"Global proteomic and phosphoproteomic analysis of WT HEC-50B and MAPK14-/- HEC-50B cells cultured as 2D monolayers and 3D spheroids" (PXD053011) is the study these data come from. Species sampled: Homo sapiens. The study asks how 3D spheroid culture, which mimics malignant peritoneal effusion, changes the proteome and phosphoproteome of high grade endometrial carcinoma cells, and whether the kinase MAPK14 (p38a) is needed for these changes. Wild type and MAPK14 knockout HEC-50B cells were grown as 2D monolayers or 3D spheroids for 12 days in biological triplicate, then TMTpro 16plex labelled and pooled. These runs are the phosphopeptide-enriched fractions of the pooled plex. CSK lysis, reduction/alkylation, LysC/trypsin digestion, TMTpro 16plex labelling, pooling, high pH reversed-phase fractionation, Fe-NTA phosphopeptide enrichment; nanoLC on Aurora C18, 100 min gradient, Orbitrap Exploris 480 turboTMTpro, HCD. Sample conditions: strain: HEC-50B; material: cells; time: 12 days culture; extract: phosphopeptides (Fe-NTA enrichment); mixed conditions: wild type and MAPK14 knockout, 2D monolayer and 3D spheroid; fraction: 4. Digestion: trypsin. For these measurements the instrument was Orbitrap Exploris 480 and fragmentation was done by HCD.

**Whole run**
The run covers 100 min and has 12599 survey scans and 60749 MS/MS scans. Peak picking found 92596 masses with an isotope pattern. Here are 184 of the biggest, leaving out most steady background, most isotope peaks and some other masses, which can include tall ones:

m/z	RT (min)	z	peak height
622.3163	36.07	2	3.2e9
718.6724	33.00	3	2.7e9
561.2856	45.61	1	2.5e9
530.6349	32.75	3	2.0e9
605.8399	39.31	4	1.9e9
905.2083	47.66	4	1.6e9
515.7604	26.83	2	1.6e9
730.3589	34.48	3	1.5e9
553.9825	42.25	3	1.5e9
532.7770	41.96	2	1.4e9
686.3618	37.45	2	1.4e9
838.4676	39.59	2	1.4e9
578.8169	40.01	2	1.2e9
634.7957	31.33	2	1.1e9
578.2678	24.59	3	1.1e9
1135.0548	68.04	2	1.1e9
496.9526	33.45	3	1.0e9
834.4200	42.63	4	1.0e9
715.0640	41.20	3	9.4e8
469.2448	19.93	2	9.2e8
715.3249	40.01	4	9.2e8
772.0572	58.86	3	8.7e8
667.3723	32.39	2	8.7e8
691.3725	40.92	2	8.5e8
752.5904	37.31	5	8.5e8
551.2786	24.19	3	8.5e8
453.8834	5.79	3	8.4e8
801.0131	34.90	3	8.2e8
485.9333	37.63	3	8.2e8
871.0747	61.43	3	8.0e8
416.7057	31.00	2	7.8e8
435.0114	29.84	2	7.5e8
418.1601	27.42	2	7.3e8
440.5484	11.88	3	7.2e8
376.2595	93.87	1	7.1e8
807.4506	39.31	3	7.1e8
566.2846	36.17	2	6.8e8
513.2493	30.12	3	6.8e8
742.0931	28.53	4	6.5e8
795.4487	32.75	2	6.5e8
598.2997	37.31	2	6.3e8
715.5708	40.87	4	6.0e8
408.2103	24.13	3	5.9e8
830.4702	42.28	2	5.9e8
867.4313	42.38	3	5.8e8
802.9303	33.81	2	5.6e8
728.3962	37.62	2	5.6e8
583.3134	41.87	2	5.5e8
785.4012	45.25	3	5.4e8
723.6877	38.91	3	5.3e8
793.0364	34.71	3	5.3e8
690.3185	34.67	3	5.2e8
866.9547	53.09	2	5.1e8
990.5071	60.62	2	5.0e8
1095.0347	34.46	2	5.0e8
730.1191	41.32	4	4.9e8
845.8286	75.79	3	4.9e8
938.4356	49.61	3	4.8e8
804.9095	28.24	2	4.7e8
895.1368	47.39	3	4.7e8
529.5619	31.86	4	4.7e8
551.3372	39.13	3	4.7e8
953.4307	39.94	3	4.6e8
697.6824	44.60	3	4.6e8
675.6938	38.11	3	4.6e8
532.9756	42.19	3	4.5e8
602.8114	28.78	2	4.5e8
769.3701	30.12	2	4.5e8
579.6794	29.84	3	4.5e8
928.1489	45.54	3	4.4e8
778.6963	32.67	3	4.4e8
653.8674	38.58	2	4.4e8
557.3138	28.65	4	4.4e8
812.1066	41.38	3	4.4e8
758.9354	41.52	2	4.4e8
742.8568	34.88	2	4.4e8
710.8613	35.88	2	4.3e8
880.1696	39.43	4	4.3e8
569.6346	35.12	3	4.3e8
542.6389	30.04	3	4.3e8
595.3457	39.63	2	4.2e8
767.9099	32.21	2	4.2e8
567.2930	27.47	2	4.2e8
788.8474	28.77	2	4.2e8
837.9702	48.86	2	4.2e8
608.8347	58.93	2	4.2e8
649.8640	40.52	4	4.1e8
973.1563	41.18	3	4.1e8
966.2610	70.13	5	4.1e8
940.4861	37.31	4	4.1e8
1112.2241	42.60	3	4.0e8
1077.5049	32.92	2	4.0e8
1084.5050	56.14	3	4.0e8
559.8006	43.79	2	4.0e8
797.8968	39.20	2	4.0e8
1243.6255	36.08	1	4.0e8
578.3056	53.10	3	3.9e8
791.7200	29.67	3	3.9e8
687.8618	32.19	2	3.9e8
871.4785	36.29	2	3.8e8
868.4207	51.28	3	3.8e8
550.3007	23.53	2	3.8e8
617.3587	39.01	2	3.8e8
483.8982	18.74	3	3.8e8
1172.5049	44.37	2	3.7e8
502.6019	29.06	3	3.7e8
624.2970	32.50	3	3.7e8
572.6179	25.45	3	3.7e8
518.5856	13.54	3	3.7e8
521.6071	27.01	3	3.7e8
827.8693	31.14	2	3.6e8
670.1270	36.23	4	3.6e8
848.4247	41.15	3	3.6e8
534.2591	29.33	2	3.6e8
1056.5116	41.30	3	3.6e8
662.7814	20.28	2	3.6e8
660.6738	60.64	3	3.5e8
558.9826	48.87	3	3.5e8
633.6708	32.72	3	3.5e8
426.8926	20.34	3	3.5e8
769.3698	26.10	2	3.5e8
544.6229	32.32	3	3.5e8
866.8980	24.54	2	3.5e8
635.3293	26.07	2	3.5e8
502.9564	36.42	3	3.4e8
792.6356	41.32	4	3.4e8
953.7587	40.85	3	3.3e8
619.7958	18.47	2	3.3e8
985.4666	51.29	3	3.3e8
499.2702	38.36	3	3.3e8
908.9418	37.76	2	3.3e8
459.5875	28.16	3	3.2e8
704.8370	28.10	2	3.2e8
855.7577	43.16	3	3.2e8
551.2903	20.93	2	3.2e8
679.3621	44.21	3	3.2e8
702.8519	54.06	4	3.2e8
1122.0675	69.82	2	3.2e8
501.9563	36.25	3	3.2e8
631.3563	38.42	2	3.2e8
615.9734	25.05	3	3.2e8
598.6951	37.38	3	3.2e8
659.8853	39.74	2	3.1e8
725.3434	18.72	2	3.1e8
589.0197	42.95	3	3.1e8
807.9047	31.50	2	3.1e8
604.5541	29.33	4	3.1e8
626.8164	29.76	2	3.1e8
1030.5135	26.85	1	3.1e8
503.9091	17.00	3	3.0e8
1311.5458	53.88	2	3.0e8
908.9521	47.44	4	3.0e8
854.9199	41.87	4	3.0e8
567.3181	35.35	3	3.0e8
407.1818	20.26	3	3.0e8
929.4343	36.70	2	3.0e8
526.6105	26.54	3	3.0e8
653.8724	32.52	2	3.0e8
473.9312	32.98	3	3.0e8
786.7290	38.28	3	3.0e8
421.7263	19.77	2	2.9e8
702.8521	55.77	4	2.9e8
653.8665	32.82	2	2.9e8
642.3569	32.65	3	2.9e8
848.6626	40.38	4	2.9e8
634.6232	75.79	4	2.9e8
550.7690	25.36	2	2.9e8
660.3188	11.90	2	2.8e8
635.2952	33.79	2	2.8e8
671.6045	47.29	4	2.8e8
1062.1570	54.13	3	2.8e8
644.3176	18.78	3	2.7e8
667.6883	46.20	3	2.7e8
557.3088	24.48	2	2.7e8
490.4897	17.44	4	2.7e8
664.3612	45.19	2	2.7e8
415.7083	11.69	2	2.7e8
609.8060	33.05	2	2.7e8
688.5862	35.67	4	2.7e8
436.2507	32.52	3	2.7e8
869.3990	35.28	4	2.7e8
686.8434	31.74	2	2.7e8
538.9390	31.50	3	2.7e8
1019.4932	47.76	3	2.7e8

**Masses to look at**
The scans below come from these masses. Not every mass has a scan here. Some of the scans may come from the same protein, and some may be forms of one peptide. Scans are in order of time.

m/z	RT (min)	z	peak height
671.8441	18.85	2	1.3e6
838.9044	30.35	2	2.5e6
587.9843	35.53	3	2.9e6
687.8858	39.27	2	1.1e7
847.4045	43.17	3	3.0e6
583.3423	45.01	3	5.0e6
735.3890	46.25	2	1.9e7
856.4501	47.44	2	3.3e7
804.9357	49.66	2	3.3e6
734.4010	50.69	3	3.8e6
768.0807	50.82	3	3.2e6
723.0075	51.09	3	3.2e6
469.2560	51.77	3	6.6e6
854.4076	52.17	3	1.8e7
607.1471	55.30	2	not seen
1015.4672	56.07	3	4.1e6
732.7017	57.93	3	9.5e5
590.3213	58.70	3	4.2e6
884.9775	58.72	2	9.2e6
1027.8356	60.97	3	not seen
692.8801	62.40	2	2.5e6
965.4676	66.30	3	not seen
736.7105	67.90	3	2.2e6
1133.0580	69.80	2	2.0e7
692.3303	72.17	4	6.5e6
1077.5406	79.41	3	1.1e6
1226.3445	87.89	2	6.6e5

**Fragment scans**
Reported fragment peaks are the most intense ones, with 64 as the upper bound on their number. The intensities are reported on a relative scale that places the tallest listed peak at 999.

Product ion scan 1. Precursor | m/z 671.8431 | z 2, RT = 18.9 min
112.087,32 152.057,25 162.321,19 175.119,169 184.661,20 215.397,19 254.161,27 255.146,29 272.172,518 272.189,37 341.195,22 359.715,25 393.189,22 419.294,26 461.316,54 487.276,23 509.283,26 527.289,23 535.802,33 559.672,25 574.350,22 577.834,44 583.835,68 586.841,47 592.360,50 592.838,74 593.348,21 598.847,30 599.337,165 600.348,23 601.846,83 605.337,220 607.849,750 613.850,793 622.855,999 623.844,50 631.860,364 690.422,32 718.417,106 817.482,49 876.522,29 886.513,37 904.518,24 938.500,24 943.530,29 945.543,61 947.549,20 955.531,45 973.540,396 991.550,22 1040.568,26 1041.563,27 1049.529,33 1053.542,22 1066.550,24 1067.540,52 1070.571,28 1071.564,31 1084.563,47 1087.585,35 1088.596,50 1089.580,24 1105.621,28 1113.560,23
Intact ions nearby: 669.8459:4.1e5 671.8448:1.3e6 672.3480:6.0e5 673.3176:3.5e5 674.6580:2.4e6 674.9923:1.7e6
Peak assignments: 112.09 [immonium R-NH3], 175.12 [y1], 254.16 [y2-H2O], 255.15 [y2-NH3], 272.17 [y2], 341.20 [y3-H3PO4], 461.32 [b1], 487.28 [b6-H3PO4²⁺], 527.29 [y5-H3PO4], 535.80 [b7-H3PO4²⁺], 622.86 [p-H3PO4²⁺], 690.42 [a3], 718.42 [b3], 817.48 [b4], 876.52 [a5], 886.51 [b5-H2O], 904.52 [b5], 973.54 [b6-H3PO4]
Call: (tmtpro)-RQEVSS(ph)PR
Match confidence: 99%

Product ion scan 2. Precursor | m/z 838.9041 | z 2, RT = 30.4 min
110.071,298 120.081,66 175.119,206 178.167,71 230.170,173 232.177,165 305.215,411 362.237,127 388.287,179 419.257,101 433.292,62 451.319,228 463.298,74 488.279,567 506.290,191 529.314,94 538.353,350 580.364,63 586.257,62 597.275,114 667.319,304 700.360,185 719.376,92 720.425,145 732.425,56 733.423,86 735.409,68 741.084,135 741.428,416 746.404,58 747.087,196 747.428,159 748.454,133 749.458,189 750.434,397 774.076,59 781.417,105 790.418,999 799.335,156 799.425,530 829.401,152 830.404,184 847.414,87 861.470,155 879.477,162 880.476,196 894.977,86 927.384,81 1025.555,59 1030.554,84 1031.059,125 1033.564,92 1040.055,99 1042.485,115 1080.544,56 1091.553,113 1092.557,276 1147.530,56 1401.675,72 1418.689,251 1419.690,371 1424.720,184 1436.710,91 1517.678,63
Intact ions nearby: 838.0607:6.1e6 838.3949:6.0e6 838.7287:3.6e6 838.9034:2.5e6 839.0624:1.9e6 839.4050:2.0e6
Peak assignments: 305.22 [tag ion], 362.24 [b1], 419.26 [b2], 451.32 [y1], 488.28 [b3-H3PO4], 538.35 [y2], 586.26 [b3], 700.36 [b5-H3PO4], 732.43 [y4-H2O], 750.43 [y4], 829.40 [b6-H3PO4], 861.47 [y5-H2O], 879.48 [y5], 927.38 [b6], 1091.55 [y7]
Call: (tmtpro)-GGS(ph)PDEPDSK(tmtpro)
Match confidence: 99%

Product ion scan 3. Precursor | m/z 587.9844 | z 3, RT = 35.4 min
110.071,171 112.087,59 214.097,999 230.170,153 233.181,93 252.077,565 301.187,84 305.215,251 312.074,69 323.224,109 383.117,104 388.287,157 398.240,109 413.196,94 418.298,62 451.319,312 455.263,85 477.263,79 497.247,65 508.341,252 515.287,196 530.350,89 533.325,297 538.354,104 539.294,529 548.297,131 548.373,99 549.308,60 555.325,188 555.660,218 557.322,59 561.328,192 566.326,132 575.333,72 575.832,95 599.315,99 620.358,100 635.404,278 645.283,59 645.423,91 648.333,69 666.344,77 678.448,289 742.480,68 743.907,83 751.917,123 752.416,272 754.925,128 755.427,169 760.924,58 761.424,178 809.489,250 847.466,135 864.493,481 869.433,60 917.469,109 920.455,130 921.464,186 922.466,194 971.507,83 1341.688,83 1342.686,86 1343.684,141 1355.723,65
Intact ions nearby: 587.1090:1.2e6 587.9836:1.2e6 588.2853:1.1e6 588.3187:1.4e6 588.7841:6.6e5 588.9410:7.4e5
Peak assignments: 112.09 [immonium R-NH3], 305.22 [tag ion], 418.30 [b1], 451.32 [y1], 515.29 [b7-H3PO4²⁺], 533.33 [b2], 538.35 [y2], 555.33 [p-H3PO4³⁺], 555.66 [p-H3PO4³⁺ iso1], 566.33 [y8-H3PO4²⁺], 620.36 [b3], 635.40 [y3]
Call: (tmtpro)-LDSPSRS(ph)PSK(tmtpro)
Match confidence: 85%
Runners-up: (tmtpro)-LDSPS(ph)RSPSK(tmtpro) (prob. 10%)
The site of the modification is ambiguous.

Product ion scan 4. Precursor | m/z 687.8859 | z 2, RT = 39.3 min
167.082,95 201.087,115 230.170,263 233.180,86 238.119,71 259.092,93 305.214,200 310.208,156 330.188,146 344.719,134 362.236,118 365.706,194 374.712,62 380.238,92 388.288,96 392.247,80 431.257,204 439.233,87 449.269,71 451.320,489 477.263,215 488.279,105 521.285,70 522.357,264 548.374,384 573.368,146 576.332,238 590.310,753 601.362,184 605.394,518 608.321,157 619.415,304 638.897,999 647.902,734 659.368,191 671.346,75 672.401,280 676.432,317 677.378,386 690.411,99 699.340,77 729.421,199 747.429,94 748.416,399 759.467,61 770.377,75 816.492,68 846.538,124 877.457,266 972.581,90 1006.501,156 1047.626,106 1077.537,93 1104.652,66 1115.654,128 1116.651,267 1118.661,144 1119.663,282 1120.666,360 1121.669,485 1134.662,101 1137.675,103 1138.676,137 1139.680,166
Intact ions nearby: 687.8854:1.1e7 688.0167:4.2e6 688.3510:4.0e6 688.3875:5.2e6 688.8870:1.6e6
Peak assignments: 305.21 [tag ion], 362.24 [b1], 431.26 [b2-H3PO4], 451.32 [y1], 488.28 [b3-H3PO4], 548.37 [y2], 601.36 [b4-H3PO4], 605.39 [y3], 638.90 [p-H3PO4²⁺], 671.35 [a4], 672.40 [b5-H3PO4], 676.43 [y4], 699.34 [b4], 729.42 [b6-H3PO4], 770.38 [b5], 846.54 [y6]
Call: (tmtpro)-GS(ph)GLAGPK(tmtpro)
Match confidence: 99%

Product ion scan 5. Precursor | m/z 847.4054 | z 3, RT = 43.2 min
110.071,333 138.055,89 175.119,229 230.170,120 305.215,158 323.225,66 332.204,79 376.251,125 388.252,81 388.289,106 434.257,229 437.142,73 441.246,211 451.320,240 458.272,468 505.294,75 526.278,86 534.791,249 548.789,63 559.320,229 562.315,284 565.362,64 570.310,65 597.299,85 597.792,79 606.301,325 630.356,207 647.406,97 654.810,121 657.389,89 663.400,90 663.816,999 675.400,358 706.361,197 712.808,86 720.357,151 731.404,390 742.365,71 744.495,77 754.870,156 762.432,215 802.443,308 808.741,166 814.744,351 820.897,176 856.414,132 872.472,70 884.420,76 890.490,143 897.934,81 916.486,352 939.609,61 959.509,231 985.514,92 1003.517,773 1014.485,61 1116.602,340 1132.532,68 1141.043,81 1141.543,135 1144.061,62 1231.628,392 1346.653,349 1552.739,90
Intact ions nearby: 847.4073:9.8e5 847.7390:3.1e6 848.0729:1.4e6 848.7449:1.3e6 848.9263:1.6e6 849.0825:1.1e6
Peak assignments: 110.07 [immonium H], 175.12 [y1], 305.22 [tag ion], 434.26 [b1], 441.25 [y4-NH3], 458.27 [y4], 505.29 [b2], 548.79 [b8-H3PO4²⁺], 559.32 [y5], 562.32 [b3], 606.30 [b9-H3PO4²⁺], 630.36 [y6], 647.41 [a4], 657.39 [b4-H2O], 663.82 [b10-H3PO4²⁺], 675.40 [b4], 712.81 [b10²⁺], 720.36 [b11-H3PO4²⁺], 731.40 [y7], 742.37 [y14²⁺], 762.43 [b5], 802.44 [y8], 814.74 [p-H3PO4³⁺], 820.90 [b13-H3PO4²⁺], 856.41 [b14-H3PO4²⁺], 872.47 [b6-H2O], 884.42 [y17-H3PO4²⁺], 890.49 [b6], 916.49 [y9], 959.51 [b7-H3PO4], 985.51 [y10-H2O], 1003.52 [y10], 1116.60 [y11], 1231.63 [y12], 1346.65 [y13], 1552.74 [y15-H3PO4]
Call: (tmtpro)-EAGLSQS(ph)HDDLSNATATPSVR
Match confidence: 99%

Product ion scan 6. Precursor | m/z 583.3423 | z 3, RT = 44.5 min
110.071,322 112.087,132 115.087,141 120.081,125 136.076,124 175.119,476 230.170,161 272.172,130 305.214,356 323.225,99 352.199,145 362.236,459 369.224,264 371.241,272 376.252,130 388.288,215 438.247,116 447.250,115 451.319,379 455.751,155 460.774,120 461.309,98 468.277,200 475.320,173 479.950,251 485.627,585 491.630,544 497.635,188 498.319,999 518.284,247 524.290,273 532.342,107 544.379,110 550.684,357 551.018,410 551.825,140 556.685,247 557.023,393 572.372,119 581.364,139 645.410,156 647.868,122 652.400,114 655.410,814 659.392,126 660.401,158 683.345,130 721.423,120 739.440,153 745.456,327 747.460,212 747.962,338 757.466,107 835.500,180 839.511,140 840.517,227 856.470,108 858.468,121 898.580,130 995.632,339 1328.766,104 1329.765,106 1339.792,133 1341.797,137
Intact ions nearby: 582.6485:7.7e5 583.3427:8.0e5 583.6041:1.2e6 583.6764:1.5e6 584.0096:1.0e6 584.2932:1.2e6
Peak assignments: 112.09 [immonium R-NH3], 175.12 [y1], 272.17 [y2], 305.21 [tag ion], 352.20 [y3-NH3], 362.24 [b1], 369.22 [y3], 498.32 [y6²⁺], 544.38 [a3], 550.68 [p-H3PO4³⁺], 551.02 [p-H3PO4³⁺ iso1], 572.37 [b3], 655.41 [b4-H3PO4], 898.58 [y5], 995.63 [y6]
Call: (tmtpro)-GPLT(ph)PPK(tmtpro)PPR
Match confidence: 99%

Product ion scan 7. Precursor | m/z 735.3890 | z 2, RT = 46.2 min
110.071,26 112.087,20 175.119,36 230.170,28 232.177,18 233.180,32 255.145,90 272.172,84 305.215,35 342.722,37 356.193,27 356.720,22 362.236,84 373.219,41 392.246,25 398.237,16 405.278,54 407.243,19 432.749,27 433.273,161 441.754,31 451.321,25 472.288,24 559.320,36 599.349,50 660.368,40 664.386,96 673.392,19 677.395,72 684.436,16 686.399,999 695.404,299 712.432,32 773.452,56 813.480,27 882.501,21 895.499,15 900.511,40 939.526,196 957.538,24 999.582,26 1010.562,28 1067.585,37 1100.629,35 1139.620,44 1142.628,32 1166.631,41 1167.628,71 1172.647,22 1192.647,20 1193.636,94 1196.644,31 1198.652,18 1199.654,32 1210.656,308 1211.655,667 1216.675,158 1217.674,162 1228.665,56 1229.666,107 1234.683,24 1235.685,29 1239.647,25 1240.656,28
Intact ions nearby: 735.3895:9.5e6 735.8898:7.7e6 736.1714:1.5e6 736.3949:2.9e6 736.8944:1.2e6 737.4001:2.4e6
Peak assignments: 112.09 [immonium R-NH3], 175.12 [y1], 255.15 [y2-NH3], 272.17 [y2], 305.22 [tag ion], 356.19 [y3-NH3], 362.24 [b1], 373.22 [y3], 405.28 [a2], 433.27 [b2], 472.29 [y4], 559.32 [y5], 599.35 [b4-H3PO4], 660.37 [y6], 686.40 [p-H3PO4²⁺], 712.43 [b5-H3PO4], 773.45 [y7], 813.48 [b6-H3PO4], 900.51 [b7-H3PO4], 939.53 [y9-H3PO4], 999.58 [b8-H3PO4], 1010.56 [y10-H3PO4], 1100.63 [b9-H3PO4]
Call: (tmtpro)-GAPS(ph)ITSVTPR
Match confidence: 99%

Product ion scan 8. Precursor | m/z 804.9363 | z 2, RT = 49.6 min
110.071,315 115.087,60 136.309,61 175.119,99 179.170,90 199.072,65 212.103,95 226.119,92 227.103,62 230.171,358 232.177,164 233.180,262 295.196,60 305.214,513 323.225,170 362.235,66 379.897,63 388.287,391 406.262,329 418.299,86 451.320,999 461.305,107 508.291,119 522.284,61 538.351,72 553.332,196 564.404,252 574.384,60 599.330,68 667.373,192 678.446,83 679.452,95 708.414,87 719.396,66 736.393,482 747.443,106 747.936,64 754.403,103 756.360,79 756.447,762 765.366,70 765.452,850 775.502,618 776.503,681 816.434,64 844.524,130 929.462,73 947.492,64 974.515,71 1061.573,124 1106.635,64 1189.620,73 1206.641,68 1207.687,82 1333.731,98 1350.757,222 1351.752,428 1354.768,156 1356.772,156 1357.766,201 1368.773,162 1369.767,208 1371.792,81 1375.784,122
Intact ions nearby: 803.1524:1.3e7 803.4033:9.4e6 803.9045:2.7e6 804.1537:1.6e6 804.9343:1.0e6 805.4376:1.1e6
Peak assignments: 305.21 [tag ion], 406.26 [b1], 451.32 [y1], 553.33 [b2], 564.40 [y2], 667.37 [b3], 678.45 [y3], 736.39 [b4-H3PO4], 775.50 [y4], 844.52 [y5-H3PO4], 947.49 [b6-H3PO4]
Call: (tmtpro)-TFNS(ph)PNLK(tmtpro)
Match confidence: 99%

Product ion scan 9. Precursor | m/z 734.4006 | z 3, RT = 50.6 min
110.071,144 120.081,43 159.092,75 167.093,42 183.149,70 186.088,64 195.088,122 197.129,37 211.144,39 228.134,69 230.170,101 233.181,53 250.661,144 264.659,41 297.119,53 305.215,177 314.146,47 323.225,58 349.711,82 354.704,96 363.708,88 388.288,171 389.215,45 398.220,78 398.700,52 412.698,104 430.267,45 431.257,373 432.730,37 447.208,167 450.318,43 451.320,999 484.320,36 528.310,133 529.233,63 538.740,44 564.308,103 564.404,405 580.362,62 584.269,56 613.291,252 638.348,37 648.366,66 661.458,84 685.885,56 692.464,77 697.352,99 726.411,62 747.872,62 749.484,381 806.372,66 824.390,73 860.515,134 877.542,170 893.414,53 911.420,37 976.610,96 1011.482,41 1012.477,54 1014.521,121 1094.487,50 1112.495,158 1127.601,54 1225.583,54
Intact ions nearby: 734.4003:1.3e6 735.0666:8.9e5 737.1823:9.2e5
Peak assignments: 186.09 [int QG], 228.13 [int NI], 305.22 [tag ion], 314.15 [int QGQ], 431.26 [b2-H3PO4], 451.32 [y1], 528.31 [b3-H3PO4], 529.23 [b2], 564.40 [y2], 584.27 [int PPTSSN], 692.46 [y3], 726.41 [b5-H3PO4], 749.48 [y4], 806.37 [b5-H2O], 824.39 [b5], 860.52 [y5-NH3], 877.54 [y5], 893.41 [b6-H2O], 911.42 [b6], 976.61 [y6], 1014.52 [b8-H3PO4], 1094.49 [b8-H2O], 1112.50 [b8], 1127.60 [b9-H3PO4], 1225.58 [b9]
Call: (tmtpro)-GS(ph)PPTSSNIVQGQIK(tmtpro)
Match confidence: 99%

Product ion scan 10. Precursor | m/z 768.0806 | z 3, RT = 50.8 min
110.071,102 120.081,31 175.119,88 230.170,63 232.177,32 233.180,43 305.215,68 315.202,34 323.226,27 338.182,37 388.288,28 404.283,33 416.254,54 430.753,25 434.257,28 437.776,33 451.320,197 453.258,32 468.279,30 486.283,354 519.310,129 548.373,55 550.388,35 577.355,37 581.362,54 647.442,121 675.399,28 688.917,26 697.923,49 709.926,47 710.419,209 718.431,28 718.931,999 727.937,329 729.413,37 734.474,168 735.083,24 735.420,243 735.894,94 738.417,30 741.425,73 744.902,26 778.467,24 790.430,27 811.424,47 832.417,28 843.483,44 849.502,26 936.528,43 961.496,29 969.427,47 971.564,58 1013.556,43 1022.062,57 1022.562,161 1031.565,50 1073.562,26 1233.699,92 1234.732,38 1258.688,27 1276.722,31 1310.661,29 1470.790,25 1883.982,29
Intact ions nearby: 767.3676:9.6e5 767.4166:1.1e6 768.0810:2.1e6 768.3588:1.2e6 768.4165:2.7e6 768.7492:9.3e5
Peak assignments: 305.22 [tag ion], 404.28 [b1], 416.25 [b5²⁺], 451.32 [y1], 486.28 [b7-H3PO4²⁺], 519.31 [b2], 550.39 [y2], 647.44 [y3], 675.40 [b4], 734.47 [y4], 735.42 [p-H3PO4³⁺], 735.89 [b12-H3PO4²⁺], 843.48 [y14-H3PO4²⁺], 849.50 [y5], 936.53 [y6], 971.56 [b7-H3PO4], 1233.70 [y9], 1470.79 [b12-H3PO4]
Call: (tmtpro)-VDVGRAS(ph)PLSSDSPVK(tmtpro)
Match confidence: 99%

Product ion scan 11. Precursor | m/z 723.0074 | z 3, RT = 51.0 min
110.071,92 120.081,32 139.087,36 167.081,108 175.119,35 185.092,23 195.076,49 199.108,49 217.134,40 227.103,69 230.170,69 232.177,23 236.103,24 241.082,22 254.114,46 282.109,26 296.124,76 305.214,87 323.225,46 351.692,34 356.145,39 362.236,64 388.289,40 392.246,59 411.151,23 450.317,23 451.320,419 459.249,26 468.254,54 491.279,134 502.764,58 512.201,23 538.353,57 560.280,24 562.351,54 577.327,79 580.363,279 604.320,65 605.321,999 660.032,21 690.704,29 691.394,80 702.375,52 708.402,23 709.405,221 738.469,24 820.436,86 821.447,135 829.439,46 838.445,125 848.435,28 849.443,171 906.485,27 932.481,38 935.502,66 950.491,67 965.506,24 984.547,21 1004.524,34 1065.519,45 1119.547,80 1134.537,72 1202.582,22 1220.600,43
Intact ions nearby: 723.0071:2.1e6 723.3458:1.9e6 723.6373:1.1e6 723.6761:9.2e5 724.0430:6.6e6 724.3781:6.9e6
Peak assignments: 120.08 [immonium F], 199.11 [int PE-CO], 227.10 [int PE], 305.21 [tag ion], 356.15 [int PEE], 362.24 [b1], 451.32 [y1], 459.25 [y5-H2O²⁺], 468.25 [y5²⁺], 491.28 [b2], 502.76 [y6-H3PO4²⁺], 560.28 [y7-H3PO4²⁺], 562.35 [y2-H2O], 577.33 [a3], 580.36 [y2], 605.32 [b3], 691.39 [y3-H2O], 702.38 [b4], 709.41 [y3], 820.44 [y4-H2O], 821.45 [a5], 838.45 [y4], 849.44 [b5], 932.48 [b6-H2O], 935.50 [y5], 950.49 [b6], 1004.52 [y6-H3PO4], 1065.52 [b7], 1119.55 [y7-H3PO4], 1134.54 [b8-H3PO4], 1220.60 [y8-H3PO4]
Call: (tmtpro)-GENPFTDS(ph)PEEEK(tmtpro)
Match confidence: 99%

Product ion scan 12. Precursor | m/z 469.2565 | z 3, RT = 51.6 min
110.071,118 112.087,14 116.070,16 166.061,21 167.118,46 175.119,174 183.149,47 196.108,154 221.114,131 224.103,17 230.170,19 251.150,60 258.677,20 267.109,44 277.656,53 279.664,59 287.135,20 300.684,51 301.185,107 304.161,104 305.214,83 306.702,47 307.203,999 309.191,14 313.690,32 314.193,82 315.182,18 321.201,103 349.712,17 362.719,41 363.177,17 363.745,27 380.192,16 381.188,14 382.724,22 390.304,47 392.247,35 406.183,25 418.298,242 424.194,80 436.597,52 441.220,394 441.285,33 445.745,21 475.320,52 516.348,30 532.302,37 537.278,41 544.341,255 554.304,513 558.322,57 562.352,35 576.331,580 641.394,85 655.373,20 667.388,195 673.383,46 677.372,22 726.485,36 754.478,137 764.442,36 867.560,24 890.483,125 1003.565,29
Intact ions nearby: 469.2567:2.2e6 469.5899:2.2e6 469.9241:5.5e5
Peak assignments: 110.07 [immonium H], 112.09 [immonium R-NH3], 175.12 [y1], 221.11 [y3²⁺], 251.15 [int LH], 267.11 [int HE], 277.66 [y4²⁺], 287.14 [y2-NH3], 304.16 [y2], 305.21 [tag ion], 380.19 [int LHE], 382.72 [y6²⁺], 390.30 [a1], 418.30 [b1], 424.19 [y3-NH3], 436.60 [p-H3PO4³⁺], 441.22 [y3], 445.75 [y8-H3PO4²⁺], 475.32 [b2], 537.28 [y4-NH3], 544.34 [b3-H3PO4], 554.30 [y4], 641.39 [b4-H3PO4], 667.39 [y5], 754.48 [b5-H3PO4], 764.44 [y6], 867.56 [b6-H3PO4], 890.48 [y8-H3PO4]
Call: (tmtpro)-LGS(ph)PLLHER
Match confidence: 99%

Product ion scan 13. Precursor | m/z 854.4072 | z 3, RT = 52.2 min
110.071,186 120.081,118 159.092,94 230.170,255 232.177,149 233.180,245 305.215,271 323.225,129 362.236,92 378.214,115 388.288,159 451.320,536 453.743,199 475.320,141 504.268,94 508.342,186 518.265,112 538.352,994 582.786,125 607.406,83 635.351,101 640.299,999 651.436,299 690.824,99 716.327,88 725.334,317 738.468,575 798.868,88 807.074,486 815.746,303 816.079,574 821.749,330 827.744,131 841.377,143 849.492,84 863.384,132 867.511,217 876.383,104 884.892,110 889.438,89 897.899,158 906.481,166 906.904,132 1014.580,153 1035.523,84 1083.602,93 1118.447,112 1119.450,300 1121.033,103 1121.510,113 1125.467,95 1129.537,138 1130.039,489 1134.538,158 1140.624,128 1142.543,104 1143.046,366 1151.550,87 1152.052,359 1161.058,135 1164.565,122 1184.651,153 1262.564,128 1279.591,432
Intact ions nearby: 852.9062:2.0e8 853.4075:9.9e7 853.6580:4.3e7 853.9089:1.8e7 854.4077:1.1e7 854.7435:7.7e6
Peak assignments: 120.08 [immonium F], 305.22 [tag ion], 362.24 [b1], 451.32 [y1], 453.74 [b5²⁺], 475.32 [b2], 518.27 [b6²⁺], 538.35 [y2], 582.79 [b7²⁺], 635.35 [b3], 640.30 [b8²⁺], 651.44 [y3], 690.82 [b9²⁺], 725.33 [b10-H3PO4²⁺], 738.47 [y4], 798.87 [b11-H3PO4²⁺], 821.75 [p-H3PO4³⁺], 863.38 [b12-H3PO4²⁺], 867.51 [y5], 906.48 [b5], 906.90 [b13-H3PO4²⁺], 1014.58 [y6], 1035.52 [b6], 1083.60 [y7-H3PO4], 1164.57 [b7], 1184.65 [y8-H3PO4], 1262.56 [b8-NH3], 1279.59 [b8]
Call: (tmtpro)-GLC(cam)RDEEDTS(ph)FESLSK(tmtpro)
Match confidence: 99%

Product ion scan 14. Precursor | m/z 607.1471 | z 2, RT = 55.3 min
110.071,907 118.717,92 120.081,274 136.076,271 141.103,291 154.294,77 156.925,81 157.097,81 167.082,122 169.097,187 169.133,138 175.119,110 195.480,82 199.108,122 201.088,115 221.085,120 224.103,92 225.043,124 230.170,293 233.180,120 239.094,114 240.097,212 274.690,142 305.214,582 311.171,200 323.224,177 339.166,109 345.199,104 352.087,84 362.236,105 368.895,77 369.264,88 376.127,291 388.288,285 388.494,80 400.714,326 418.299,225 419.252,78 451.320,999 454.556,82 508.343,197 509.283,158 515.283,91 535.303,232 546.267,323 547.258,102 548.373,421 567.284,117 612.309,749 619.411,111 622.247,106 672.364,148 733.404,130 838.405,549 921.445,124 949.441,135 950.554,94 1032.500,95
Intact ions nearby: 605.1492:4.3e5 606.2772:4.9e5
Peak assignments: no assignments
Call: unassigned

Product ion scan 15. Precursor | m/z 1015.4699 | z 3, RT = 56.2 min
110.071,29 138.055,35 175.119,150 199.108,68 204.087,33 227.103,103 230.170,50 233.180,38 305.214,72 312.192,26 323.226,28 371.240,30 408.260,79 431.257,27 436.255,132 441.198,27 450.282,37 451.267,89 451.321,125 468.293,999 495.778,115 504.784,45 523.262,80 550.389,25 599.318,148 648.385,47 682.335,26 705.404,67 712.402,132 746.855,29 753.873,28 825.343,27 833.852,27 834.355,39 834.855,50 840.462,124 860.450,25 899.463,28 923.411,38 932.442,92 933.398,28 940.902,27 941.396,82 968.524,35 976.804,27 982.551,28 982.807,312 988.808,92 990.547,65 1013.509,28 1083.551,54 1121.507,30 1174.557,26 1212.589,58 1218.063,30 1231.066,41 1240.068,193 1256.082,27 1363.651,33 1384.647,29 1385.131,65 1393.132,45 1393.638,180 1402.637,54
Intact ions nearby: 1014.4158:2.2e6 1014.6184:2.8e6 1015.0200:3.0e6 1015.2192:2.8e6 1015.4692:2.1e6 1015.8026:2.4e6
Peak assignments: 175.12 [y1], 305.21 [tag ion], 371.24 [y3], 408.26 [a1], 431.26 [y8-H3PO4²⁺], 436.26 [b1], 450.28 [y4-H2O], 451.27 [y4-NH3], 468.29 [y4], 495.78 [y9-H3PO4²⁺], 599.32 [b2], 648.39 [y6-H3PO4], 682.34 [y12-H3PO4²⁺], 705.40 [y7-H3PO4], 712.40 [b3], 746.86 [y13-H3PO4²⁺], 840.46 [b4], 932.44 [y16-H3PO4²⁺], 968.52 [b5], 982.81 [p-H3PO4³⁺], 990.55 [y9-H3PO4], 1083.55 [b6], 1121.51 [b15²⁺], 1174.56 [y20-H3PO4²⁺], 1212.59 [b7], 1240.07 [b18-H3PO4²⁺], 1256.08 [y21-H3PO4²⁺], 1363.65 [y12-H3PO4]
Call: (tmtpro)-MYLQQDELEEEEDERGPT(ph)PPVR
Match confidence: 99%

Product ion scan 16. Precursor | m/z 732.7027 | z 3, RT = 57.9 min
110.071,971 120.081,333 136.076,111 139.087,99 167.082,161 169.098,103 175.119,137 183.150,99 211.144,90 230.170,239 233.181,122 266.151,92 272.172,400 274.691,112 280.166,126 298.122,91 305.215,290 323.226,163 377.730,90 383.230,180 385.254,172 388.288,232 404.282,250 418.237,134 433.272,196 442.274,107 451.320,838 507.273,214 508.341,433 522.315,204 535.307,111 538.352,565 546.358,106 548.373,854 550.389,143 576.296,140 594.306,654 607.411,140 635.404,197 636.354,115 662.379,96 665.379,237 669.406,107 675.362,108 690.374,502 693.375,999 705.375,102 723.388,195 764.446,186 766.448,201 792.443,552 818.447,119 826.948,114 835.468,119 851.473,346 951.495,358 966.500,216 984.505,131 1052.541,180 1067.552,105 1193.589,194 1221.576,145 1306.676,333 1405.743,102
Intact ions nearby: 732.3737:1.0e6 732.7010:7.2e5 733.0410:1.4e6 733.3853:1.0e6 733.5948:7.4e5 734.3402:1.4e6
Peak assignments: 110.07 [immonium H], 175.12 [y1], 183.15 [int IP-CO], 211.14 [int IP], 272.17 [y2], 305.22 [tag ion], 385.25 [y3], 507.27 [b2], 522.32 [y4], 576.30 [b3-H2O], 594.31 [b3], 635.40 [y5], 665.38 [a4], 675.36 [b4-H2O], 693.38 [b4], 764.45 [y6], 792.44 [b5], 851.47 [y7], 966.50 [y8], 1067.55 [y9], 1193.59 [y11-H3PO4], 1306.68 [y12-H3PO4], 1405.74 [y13-H3PO4]
Call: (tmtpro)-SDSVVLS(ph)GTDSELHIPR
Match confidence: 90%
Runners-up: (tmtpro)-SDSVVLSGT(ph)DSELHIPR (prob. 5%)
The site of the modification is ambiguous.

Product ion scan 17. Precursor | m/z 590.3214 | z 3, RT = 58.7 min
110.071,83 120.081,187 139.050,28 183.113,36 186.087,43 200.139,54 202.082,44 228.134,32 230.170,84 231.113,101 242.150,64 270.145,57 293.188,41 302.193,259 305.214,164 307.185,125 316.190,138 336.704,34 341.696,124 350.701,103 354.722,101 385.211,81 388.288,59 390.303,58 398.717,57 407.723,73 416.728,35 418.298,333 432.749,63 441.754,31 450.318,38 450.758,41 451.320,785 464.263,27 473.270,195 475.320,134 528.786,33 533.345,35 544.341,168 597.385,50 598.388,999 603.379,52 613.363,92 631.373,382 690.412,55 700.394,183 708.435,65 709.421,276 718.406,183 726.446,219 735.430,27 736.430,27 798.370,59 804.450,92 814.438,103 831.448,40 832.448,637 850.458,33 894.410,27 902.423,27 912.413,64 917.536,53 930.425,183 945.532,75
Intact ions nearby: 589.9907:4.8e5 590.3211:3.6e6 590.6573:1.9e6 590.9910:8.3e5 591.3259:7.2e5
Peak assignments: 120.08 [immonium F], 200.14 [int NL-CO], 202.08 [int SN], 228.13 [int NL], 242.15 [int LQ], 305.21 [tag ion], 390.30 [a1], 418.30 [b1], 451.32 [y1], 475.32 [b2], 544.34 [b3-H3PO4], 598.39 [y2], 631.37 [b4-H3PO4], 708.44 [y3-H2O], 709.42 [y3-NH3], 718.41 [b5-H3PO4], 726.45 [y3], 798.37 [b5-H2O], 832.45 [b6-H3PO4], 912.41 [b6-H2O], 930.43 [b6], 945.53 [b7-H3PO4]
Call: (tmtpro)-LGS(ph)SSNLQFK(tmtpro)
Match confidence: 90%
Runners-up: (tmtpro)-LGSS(ph)SNLQFK(tmtpro) (prob. 10%)
The site of the modification is ambiguous.

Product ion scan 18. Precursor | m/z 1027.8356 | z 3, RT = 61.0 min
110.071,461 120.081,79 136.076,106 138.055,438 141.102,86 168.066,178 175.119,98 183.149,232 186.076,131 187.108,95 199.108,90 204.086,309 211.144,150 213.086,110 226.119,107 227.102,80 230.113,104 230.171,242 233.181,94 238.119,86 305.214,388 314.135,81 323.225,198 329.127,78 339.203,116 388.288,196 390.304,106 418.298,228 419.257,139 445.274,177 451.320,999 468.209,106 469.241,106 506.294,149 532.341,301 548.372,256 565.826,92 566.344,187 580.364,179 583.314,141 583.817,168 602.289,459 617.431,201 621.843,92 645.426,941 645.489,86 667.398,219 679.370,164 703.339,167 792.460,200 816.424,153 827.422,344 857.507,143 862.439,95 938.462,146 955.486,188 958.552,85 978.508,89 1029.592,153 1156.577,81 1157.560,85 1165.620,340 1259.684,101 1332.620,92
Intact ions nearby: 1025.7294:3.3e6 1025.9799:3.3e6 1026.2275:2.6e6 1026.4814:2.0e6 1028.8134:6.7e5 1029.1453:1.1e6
Peak assignments: 183.15 [int IP-CO], 211.14 [int IP], 213.09 [int PD], 230.11 [int TQ], 305.21 [tag ion], 314.14 [int PDT], 339.20 [int PIQ], 390.30 [a1], 418.30 [b1], 451.32 [y1], 469.24 [y5-H2O²⁺], 532.34 [b2], 566.34 [y2], 583.31 [y7²⁺], 583.82 [y7²⁺ iso1], 617.43 [a3], 645.43 [b3], 667.40 [y3], 827.42 [y4], 857.51 [b5], 938.46 [y5-NH3], 955.49 [y5], 958.55 [b6], 1029.59 [b7], 1165.62 [y7], 1259.68 [b9]
Call: (tmtpro)-LNIPDTATETQC(cam)S(ph)VPIQC(cam)TDK(tmtpro) picked at isotope +2
Match confidence: 50%
Runners-up: (tmtpro)-LNIPDTATET(ph)QC(cam)SVPIQC(cam)TDK(tmtpro) picked at isotope +2 (prob. 35%); (tmtpro)-LNIPDTATET(ph)Q(deam)C(cam)SVPIQC(cam)TDK(tmtpro) picked at isotope +1 (prob. 10%)

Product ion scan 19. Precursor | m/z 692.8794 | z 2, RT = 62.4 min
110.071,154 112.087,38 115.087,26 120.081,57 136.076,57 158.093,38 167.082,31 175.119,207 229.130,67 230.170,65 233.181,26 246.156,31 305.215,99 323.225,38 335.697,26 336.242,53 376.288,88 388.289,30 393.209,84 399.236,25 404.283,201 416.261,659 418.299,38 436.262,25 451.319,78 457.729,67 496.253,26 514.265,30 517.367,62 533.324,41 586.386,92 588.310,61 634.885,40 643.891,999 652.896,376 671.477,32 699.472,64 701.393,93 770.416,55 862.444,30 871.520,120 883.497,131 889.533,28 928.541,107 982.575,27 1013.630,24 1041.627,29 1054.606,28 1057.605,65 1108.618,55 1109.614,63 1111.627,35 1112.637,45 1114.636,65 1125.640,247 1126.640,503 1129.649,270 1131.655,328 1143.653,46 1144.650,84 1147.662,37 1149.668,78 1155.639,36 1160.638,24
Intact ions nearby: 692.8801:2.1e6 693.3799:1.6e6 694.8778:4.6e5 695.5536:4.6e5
Peak assignments: 112.09 [immonium R-NH3], 158.09 [y1-NH3], 175.12 [y1], 229.13 [y2-NH3], 246.16 [y2], 305.22 [tag ion], 376.29 [a1], 399.24 [y4-NH3], 404.28 [b1], 416.26 [y4], 514.27 [y5-NH3], 517.37 [b2], 586.39 [b3-H3PO4], 588.31 [y6], 643.89 [p-H3PO4²⁺], 699.47 [b4-H3PO4], 701.39 [y7], 770.42 [y8-H3PO4], 871.52 [b6-H3PO4], 883.50 [y9-H3PO4], 928.54 [b7-H3PO4], 1041.63 [b8-H3PO4]
Call: (tmtpro)-VLS(ph)IGDGIAR
Match confidence: 99%

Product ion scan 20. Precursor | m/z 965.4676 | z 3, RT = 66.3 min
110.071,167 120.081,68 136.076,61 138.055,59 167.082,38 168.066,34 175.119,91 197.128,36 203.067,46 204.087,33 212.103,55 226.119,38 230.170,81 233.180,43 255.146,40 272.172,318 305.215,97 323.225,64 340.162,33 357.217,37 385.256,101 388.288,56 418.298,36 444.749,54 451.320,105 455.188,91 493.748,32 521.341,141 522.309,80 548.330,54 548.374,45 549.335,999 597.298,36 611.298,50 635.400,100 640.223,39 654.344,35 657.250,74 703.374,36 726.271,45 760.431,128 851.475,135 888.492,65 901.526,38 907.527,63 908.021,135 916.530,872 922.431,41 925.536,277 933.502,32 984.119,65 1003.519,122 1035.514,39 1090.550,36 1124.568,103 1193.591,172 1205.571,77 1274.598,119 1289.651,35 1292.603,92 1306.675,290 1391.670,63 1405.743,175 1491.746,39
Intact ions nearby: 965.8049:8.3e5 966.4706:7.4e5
Compared with scan 16, the neutral mass is about 698.29 Da heavier. Shared peaks include that scan's y1, y2, y3, y4, y5 and y7. Shifted by that mass: that scan's b2 to 1205.57 (b8 here), b3 to 1292.60 (b9 here), b4 to 1391.67 (b10 here).
Peak assignments: 110.07 [immonium H], 120.08 [immonium F], 175.12 [y1], 203.07 [int DS], 212.10 [int PN], 255.15 [y2-NH3], 272.17 [y2], 305.22 [tag ion], 340.16 [int PNQ], 385.26 [y3], 455.19 [int PNQD], 521.34 [a2], 522.31 [y4], 549.34 [b2], 597.30 [y11-H3PO4²⁺], 635.40 [y5], 657.25 [int PNQDSD], 703.37 [y13-H3PO4²⁺], 760.43 [b4], 851.48 [y7], 888.49 [b5], 1003.52 [b6], 1090.55 [b7], 1124.57 [y10], 1193.59 [y11-H3PO4], 1205.57 [b8], 1274.60 [b9-H2O], 1292.60 [b9], 1306.68 [y12-H3PO4], 1391.67 [b10], 1405.74 [y13-H3PO4]
Call: (tmtpro)-PFPNQDSDSVVLS(ph)GTDSELHIPR
Match confidence: 95%

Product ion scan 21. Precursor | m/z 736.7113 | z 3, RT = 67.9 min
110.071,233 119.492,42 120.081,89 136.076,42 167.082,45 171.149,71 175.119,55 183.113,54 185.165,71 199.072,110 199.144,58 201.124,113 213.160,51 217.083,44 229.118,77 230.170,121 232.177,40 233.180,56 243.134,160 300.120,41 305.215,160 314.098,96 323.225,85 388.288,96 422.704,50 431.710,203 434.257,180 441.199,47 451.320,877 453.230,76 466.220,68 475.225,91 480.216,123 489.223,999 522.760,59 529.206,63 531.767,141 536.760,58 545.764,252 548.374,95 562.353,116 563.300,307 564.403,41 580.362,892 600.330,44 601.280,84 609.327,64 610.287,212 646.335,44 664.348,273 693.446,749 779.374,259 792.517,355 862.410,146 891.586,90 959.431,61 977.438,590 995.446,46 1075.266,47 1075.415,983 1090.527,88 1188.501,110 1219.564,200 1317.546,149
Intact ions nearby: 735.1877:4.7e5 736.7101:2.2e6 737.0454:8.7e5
Peak assignments: 171.15 [int VV-CO], 185.17 [int VL-CO], 199.07 [int TD-H2O], 199.14 [int VV], 201.12 [int DL-CO], 213.16 [int VL], 217.08 [int TD], 229.12 [int DL], 243.13 [int LE], 305.22 [tag ion], 434.26 [b1], 451.32 [y1], 562.35 [y2-H2O], 563.30 [b2], 580.36 [y2], 646.34 [b3-H2O], 664.35 [b3], 693.45 [y3], 779.37 [b4], 792.52 [y4], 862.41 [b5-H3PO4], 891.59 [y5], 977.44 [b6-H3PO4], 1075.42 [b6], 1090.53 [b7-H3PO4], 1188.50 [b7], 1219.56 [b8-H3PO4], 1317.55 [b8]
Call: (tmtpro)-EETDT(ph)DLEVVLEK(tmtpro)
Match confidence: 99%

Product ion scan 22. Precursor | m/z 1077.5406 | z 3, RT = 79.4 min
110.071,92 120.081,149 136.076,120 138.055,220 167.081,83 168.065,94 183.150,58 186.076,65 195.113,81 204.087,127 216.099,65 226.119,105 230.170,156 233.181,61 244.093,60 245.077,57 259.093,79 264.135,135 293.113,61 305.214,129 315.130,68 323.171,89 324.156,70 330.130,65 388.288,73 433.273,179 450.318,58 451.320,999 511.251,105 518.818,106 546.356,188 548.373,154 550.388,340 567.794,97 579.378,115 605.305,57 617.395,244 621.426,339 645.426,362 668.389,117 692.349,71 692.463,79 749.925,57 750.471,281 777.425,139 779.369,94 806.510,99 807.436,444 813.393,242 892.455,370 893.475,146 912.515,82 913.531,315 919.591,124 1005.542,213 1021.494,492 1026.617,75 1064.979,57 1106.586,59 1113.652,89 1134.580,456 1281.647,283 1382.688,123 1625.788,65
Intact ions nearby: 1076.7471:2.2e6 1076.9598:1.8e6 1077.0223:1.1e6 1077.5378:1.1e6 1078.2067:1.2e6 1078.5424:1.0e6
Peak assignments: 120.08 [immonium F], 136.08 [immonium Y], 216.10 [int TN], 244.09 [int NE], 245.08 [int DE], 259.09 [int EE], 293.11 [int EY], 305.21 [tag ion], 315.13 [int NEA], 330.13 [int EAE], 433.27 [b1], 451.32 [y1], 546.36 [b2], 550.39 [y2], 617.40 [b3], 621.43 [y3], 750.47 [y4], 777.43 [b4], 892.46 [b5], 913.53 [y5], 1021.49 [b6], 1026.62 [y6], 1106.59 [a7], 1113.65 [y7], 1134.58 [b7], 1281.65 [b8], 1382.69 [b9], 1625.79 [b11]
Call: (tmtpro)-QIAC(cam)DELFTNEAEEYSLYEAVK(tmtpro)
Match confidence: 99%

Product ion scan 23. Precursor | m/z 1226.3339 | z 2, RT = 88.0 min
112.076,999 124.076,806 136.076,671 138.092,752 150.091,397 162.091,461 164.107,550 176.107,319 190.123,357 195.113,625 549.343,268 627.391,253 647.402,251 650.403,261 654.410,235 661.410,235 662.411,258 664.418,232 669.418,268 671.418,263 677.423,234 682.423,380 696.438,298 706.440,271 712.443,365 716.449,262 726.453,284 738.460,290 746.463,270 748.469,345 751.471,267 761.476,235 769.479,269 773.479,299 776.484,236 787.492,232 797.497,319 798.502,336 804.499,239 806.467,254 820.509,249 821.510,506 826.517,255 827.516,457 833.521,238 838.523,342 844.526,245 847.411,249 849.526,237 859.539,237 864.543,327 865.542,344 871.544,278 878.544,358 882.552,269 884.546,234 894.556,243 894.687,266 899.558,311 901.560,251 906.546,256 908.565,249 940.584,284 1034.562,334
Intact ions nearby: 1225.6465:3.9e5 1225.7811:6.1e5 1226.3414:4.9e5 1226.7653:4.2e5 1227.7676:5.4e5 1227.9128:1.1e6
Peak assignments: no assignments
Call: unassigned

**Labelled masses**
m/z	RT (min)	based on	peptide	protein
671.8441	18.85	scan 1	(tmtpro)-RQEVSS(ph)PR	TANK
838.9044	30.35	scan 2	(tmtpro)-GGS(ph)PDEPDSK(tmtpro)	AKAP8L
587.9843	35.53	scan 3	(tmtpro)-LDSPSRS(ph)PSK(tmtpro) (site uncertain)	C2CD2L
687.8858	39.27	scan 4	(tmtpro)-GS(ph)GLAGPK(tmtpro)	WASF2
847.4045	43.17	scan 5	(tmtpro)-EAGLSQS(ph)HDDLSNATATPSVR	C2CD2L
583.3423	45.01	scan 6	(tmtpro)-GPLT(ph)PPK(tmtpro)PPR	DLG5
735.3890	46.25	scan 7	(tmtpro)-GAPS(ph)ITSVTPR	TANK
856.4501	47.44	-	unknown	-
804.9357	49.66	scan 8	(tmtpro)-TFNS(ph)PNLK(tmtpro)	ROBO1
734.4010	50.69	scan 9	(tmtpro)-GS(ph)PPTSSNIVQGQIK(tmtpro)	WDR7
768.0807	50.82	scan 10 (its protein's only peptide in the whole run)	(tmtpro)-VDVGRAS(ph)PLSSDSPVK(tmtpro)	C2CD2 (rests on one peptide)
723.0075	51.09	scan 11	(tmtpro)-GENPFTDS(ph)PEEEK(tmtpro)	AKAP8L
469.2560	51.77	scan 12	(tmtpro)-LGS(ph)PLLHER	TANK
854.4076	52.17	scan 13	(tmtpro)-GLC(cam)RDEEDTS(ph)FESLSK(tmtpro)	TANK
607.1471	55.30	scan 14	unknown	-
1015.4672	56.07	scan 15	(tmtpro)-MYLQQDELEEEEDERGPT(ph)PPVR	ROBO1
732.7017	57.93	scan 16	(tmtpro)-SDSVVLS(ph)GTDSELHIPR (site uncertain)	TANK
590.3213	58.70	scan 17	(tmtpro)-LGS(ph)SSNLQFK(tmtpro) (site uncertain)	DLG5
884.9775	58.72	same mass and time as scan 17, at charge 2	(tmtpro)-LGS(ph)SSNLQFK(tmtpro) (site uncertain)	DLG5
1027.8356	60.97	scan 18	(tmtpro)-LNIPDTATETQC(cam)S(ph)VPIQC(cam)TDK(tmtpro) picked at isotope +2 (modification uncertain)	TANK
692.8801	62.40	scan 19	(tmtpro)-VLS(ph)IGDGIAR	ATP5F1A
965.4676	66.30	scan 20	(tmtpro)-PFPNQDSDSVVLS(ph)GTDSELHIPR	TANK
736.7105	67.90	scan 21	(tmtpro)-EETDT(ph)DLEVVLEK(tmtpro)	KNOP1
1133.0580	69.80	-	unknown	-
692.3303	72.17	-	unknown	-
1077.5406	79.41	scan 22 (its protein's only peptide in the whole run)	(tmtpro)-QIAC(cam)DELFTNEAEEYSLYEAVK(tmtpro)	OTULIN (rests on one peptide)
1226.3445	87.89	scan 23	unknown	-

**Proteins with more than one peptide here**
- Scans 1, 7, 12, 13, 16, 18 and 20: 7 peptides of TRAF family member-associated NF-kappa-B activator (TANK, Q92844). These scans cover residues 112-119, 127-135, 166-186, 205-231 and 372-394 of its 425 residues.
- Scans 2 and 11: 2 peptides of A-kinase anchor protein 8-like (AKAP8L, Q9ULX6). These scans cover residues 281-290 and 545-557 of its 646 residues.
- Scans 3 and 5: 2 peptides of Phospholipid transfer protein C2CD2L (C2CD2L, O14523). These scans cover residues 462-471 and 656-676 of its 706 residues.
- Scans 6 and 17: 2 peptides of Disks large homolog 5 (DLG5, Q8TDM6). These scans cover residues 1008-1017 and 1261-1270 of its 1919 residues.
- Scans 8 and 15: 2 peptides of Roundabout homolog 1 (ROBO1, Q9Y6N7). These scans cover residues 1052-1059 and 1223-1244 of its 1651 residues.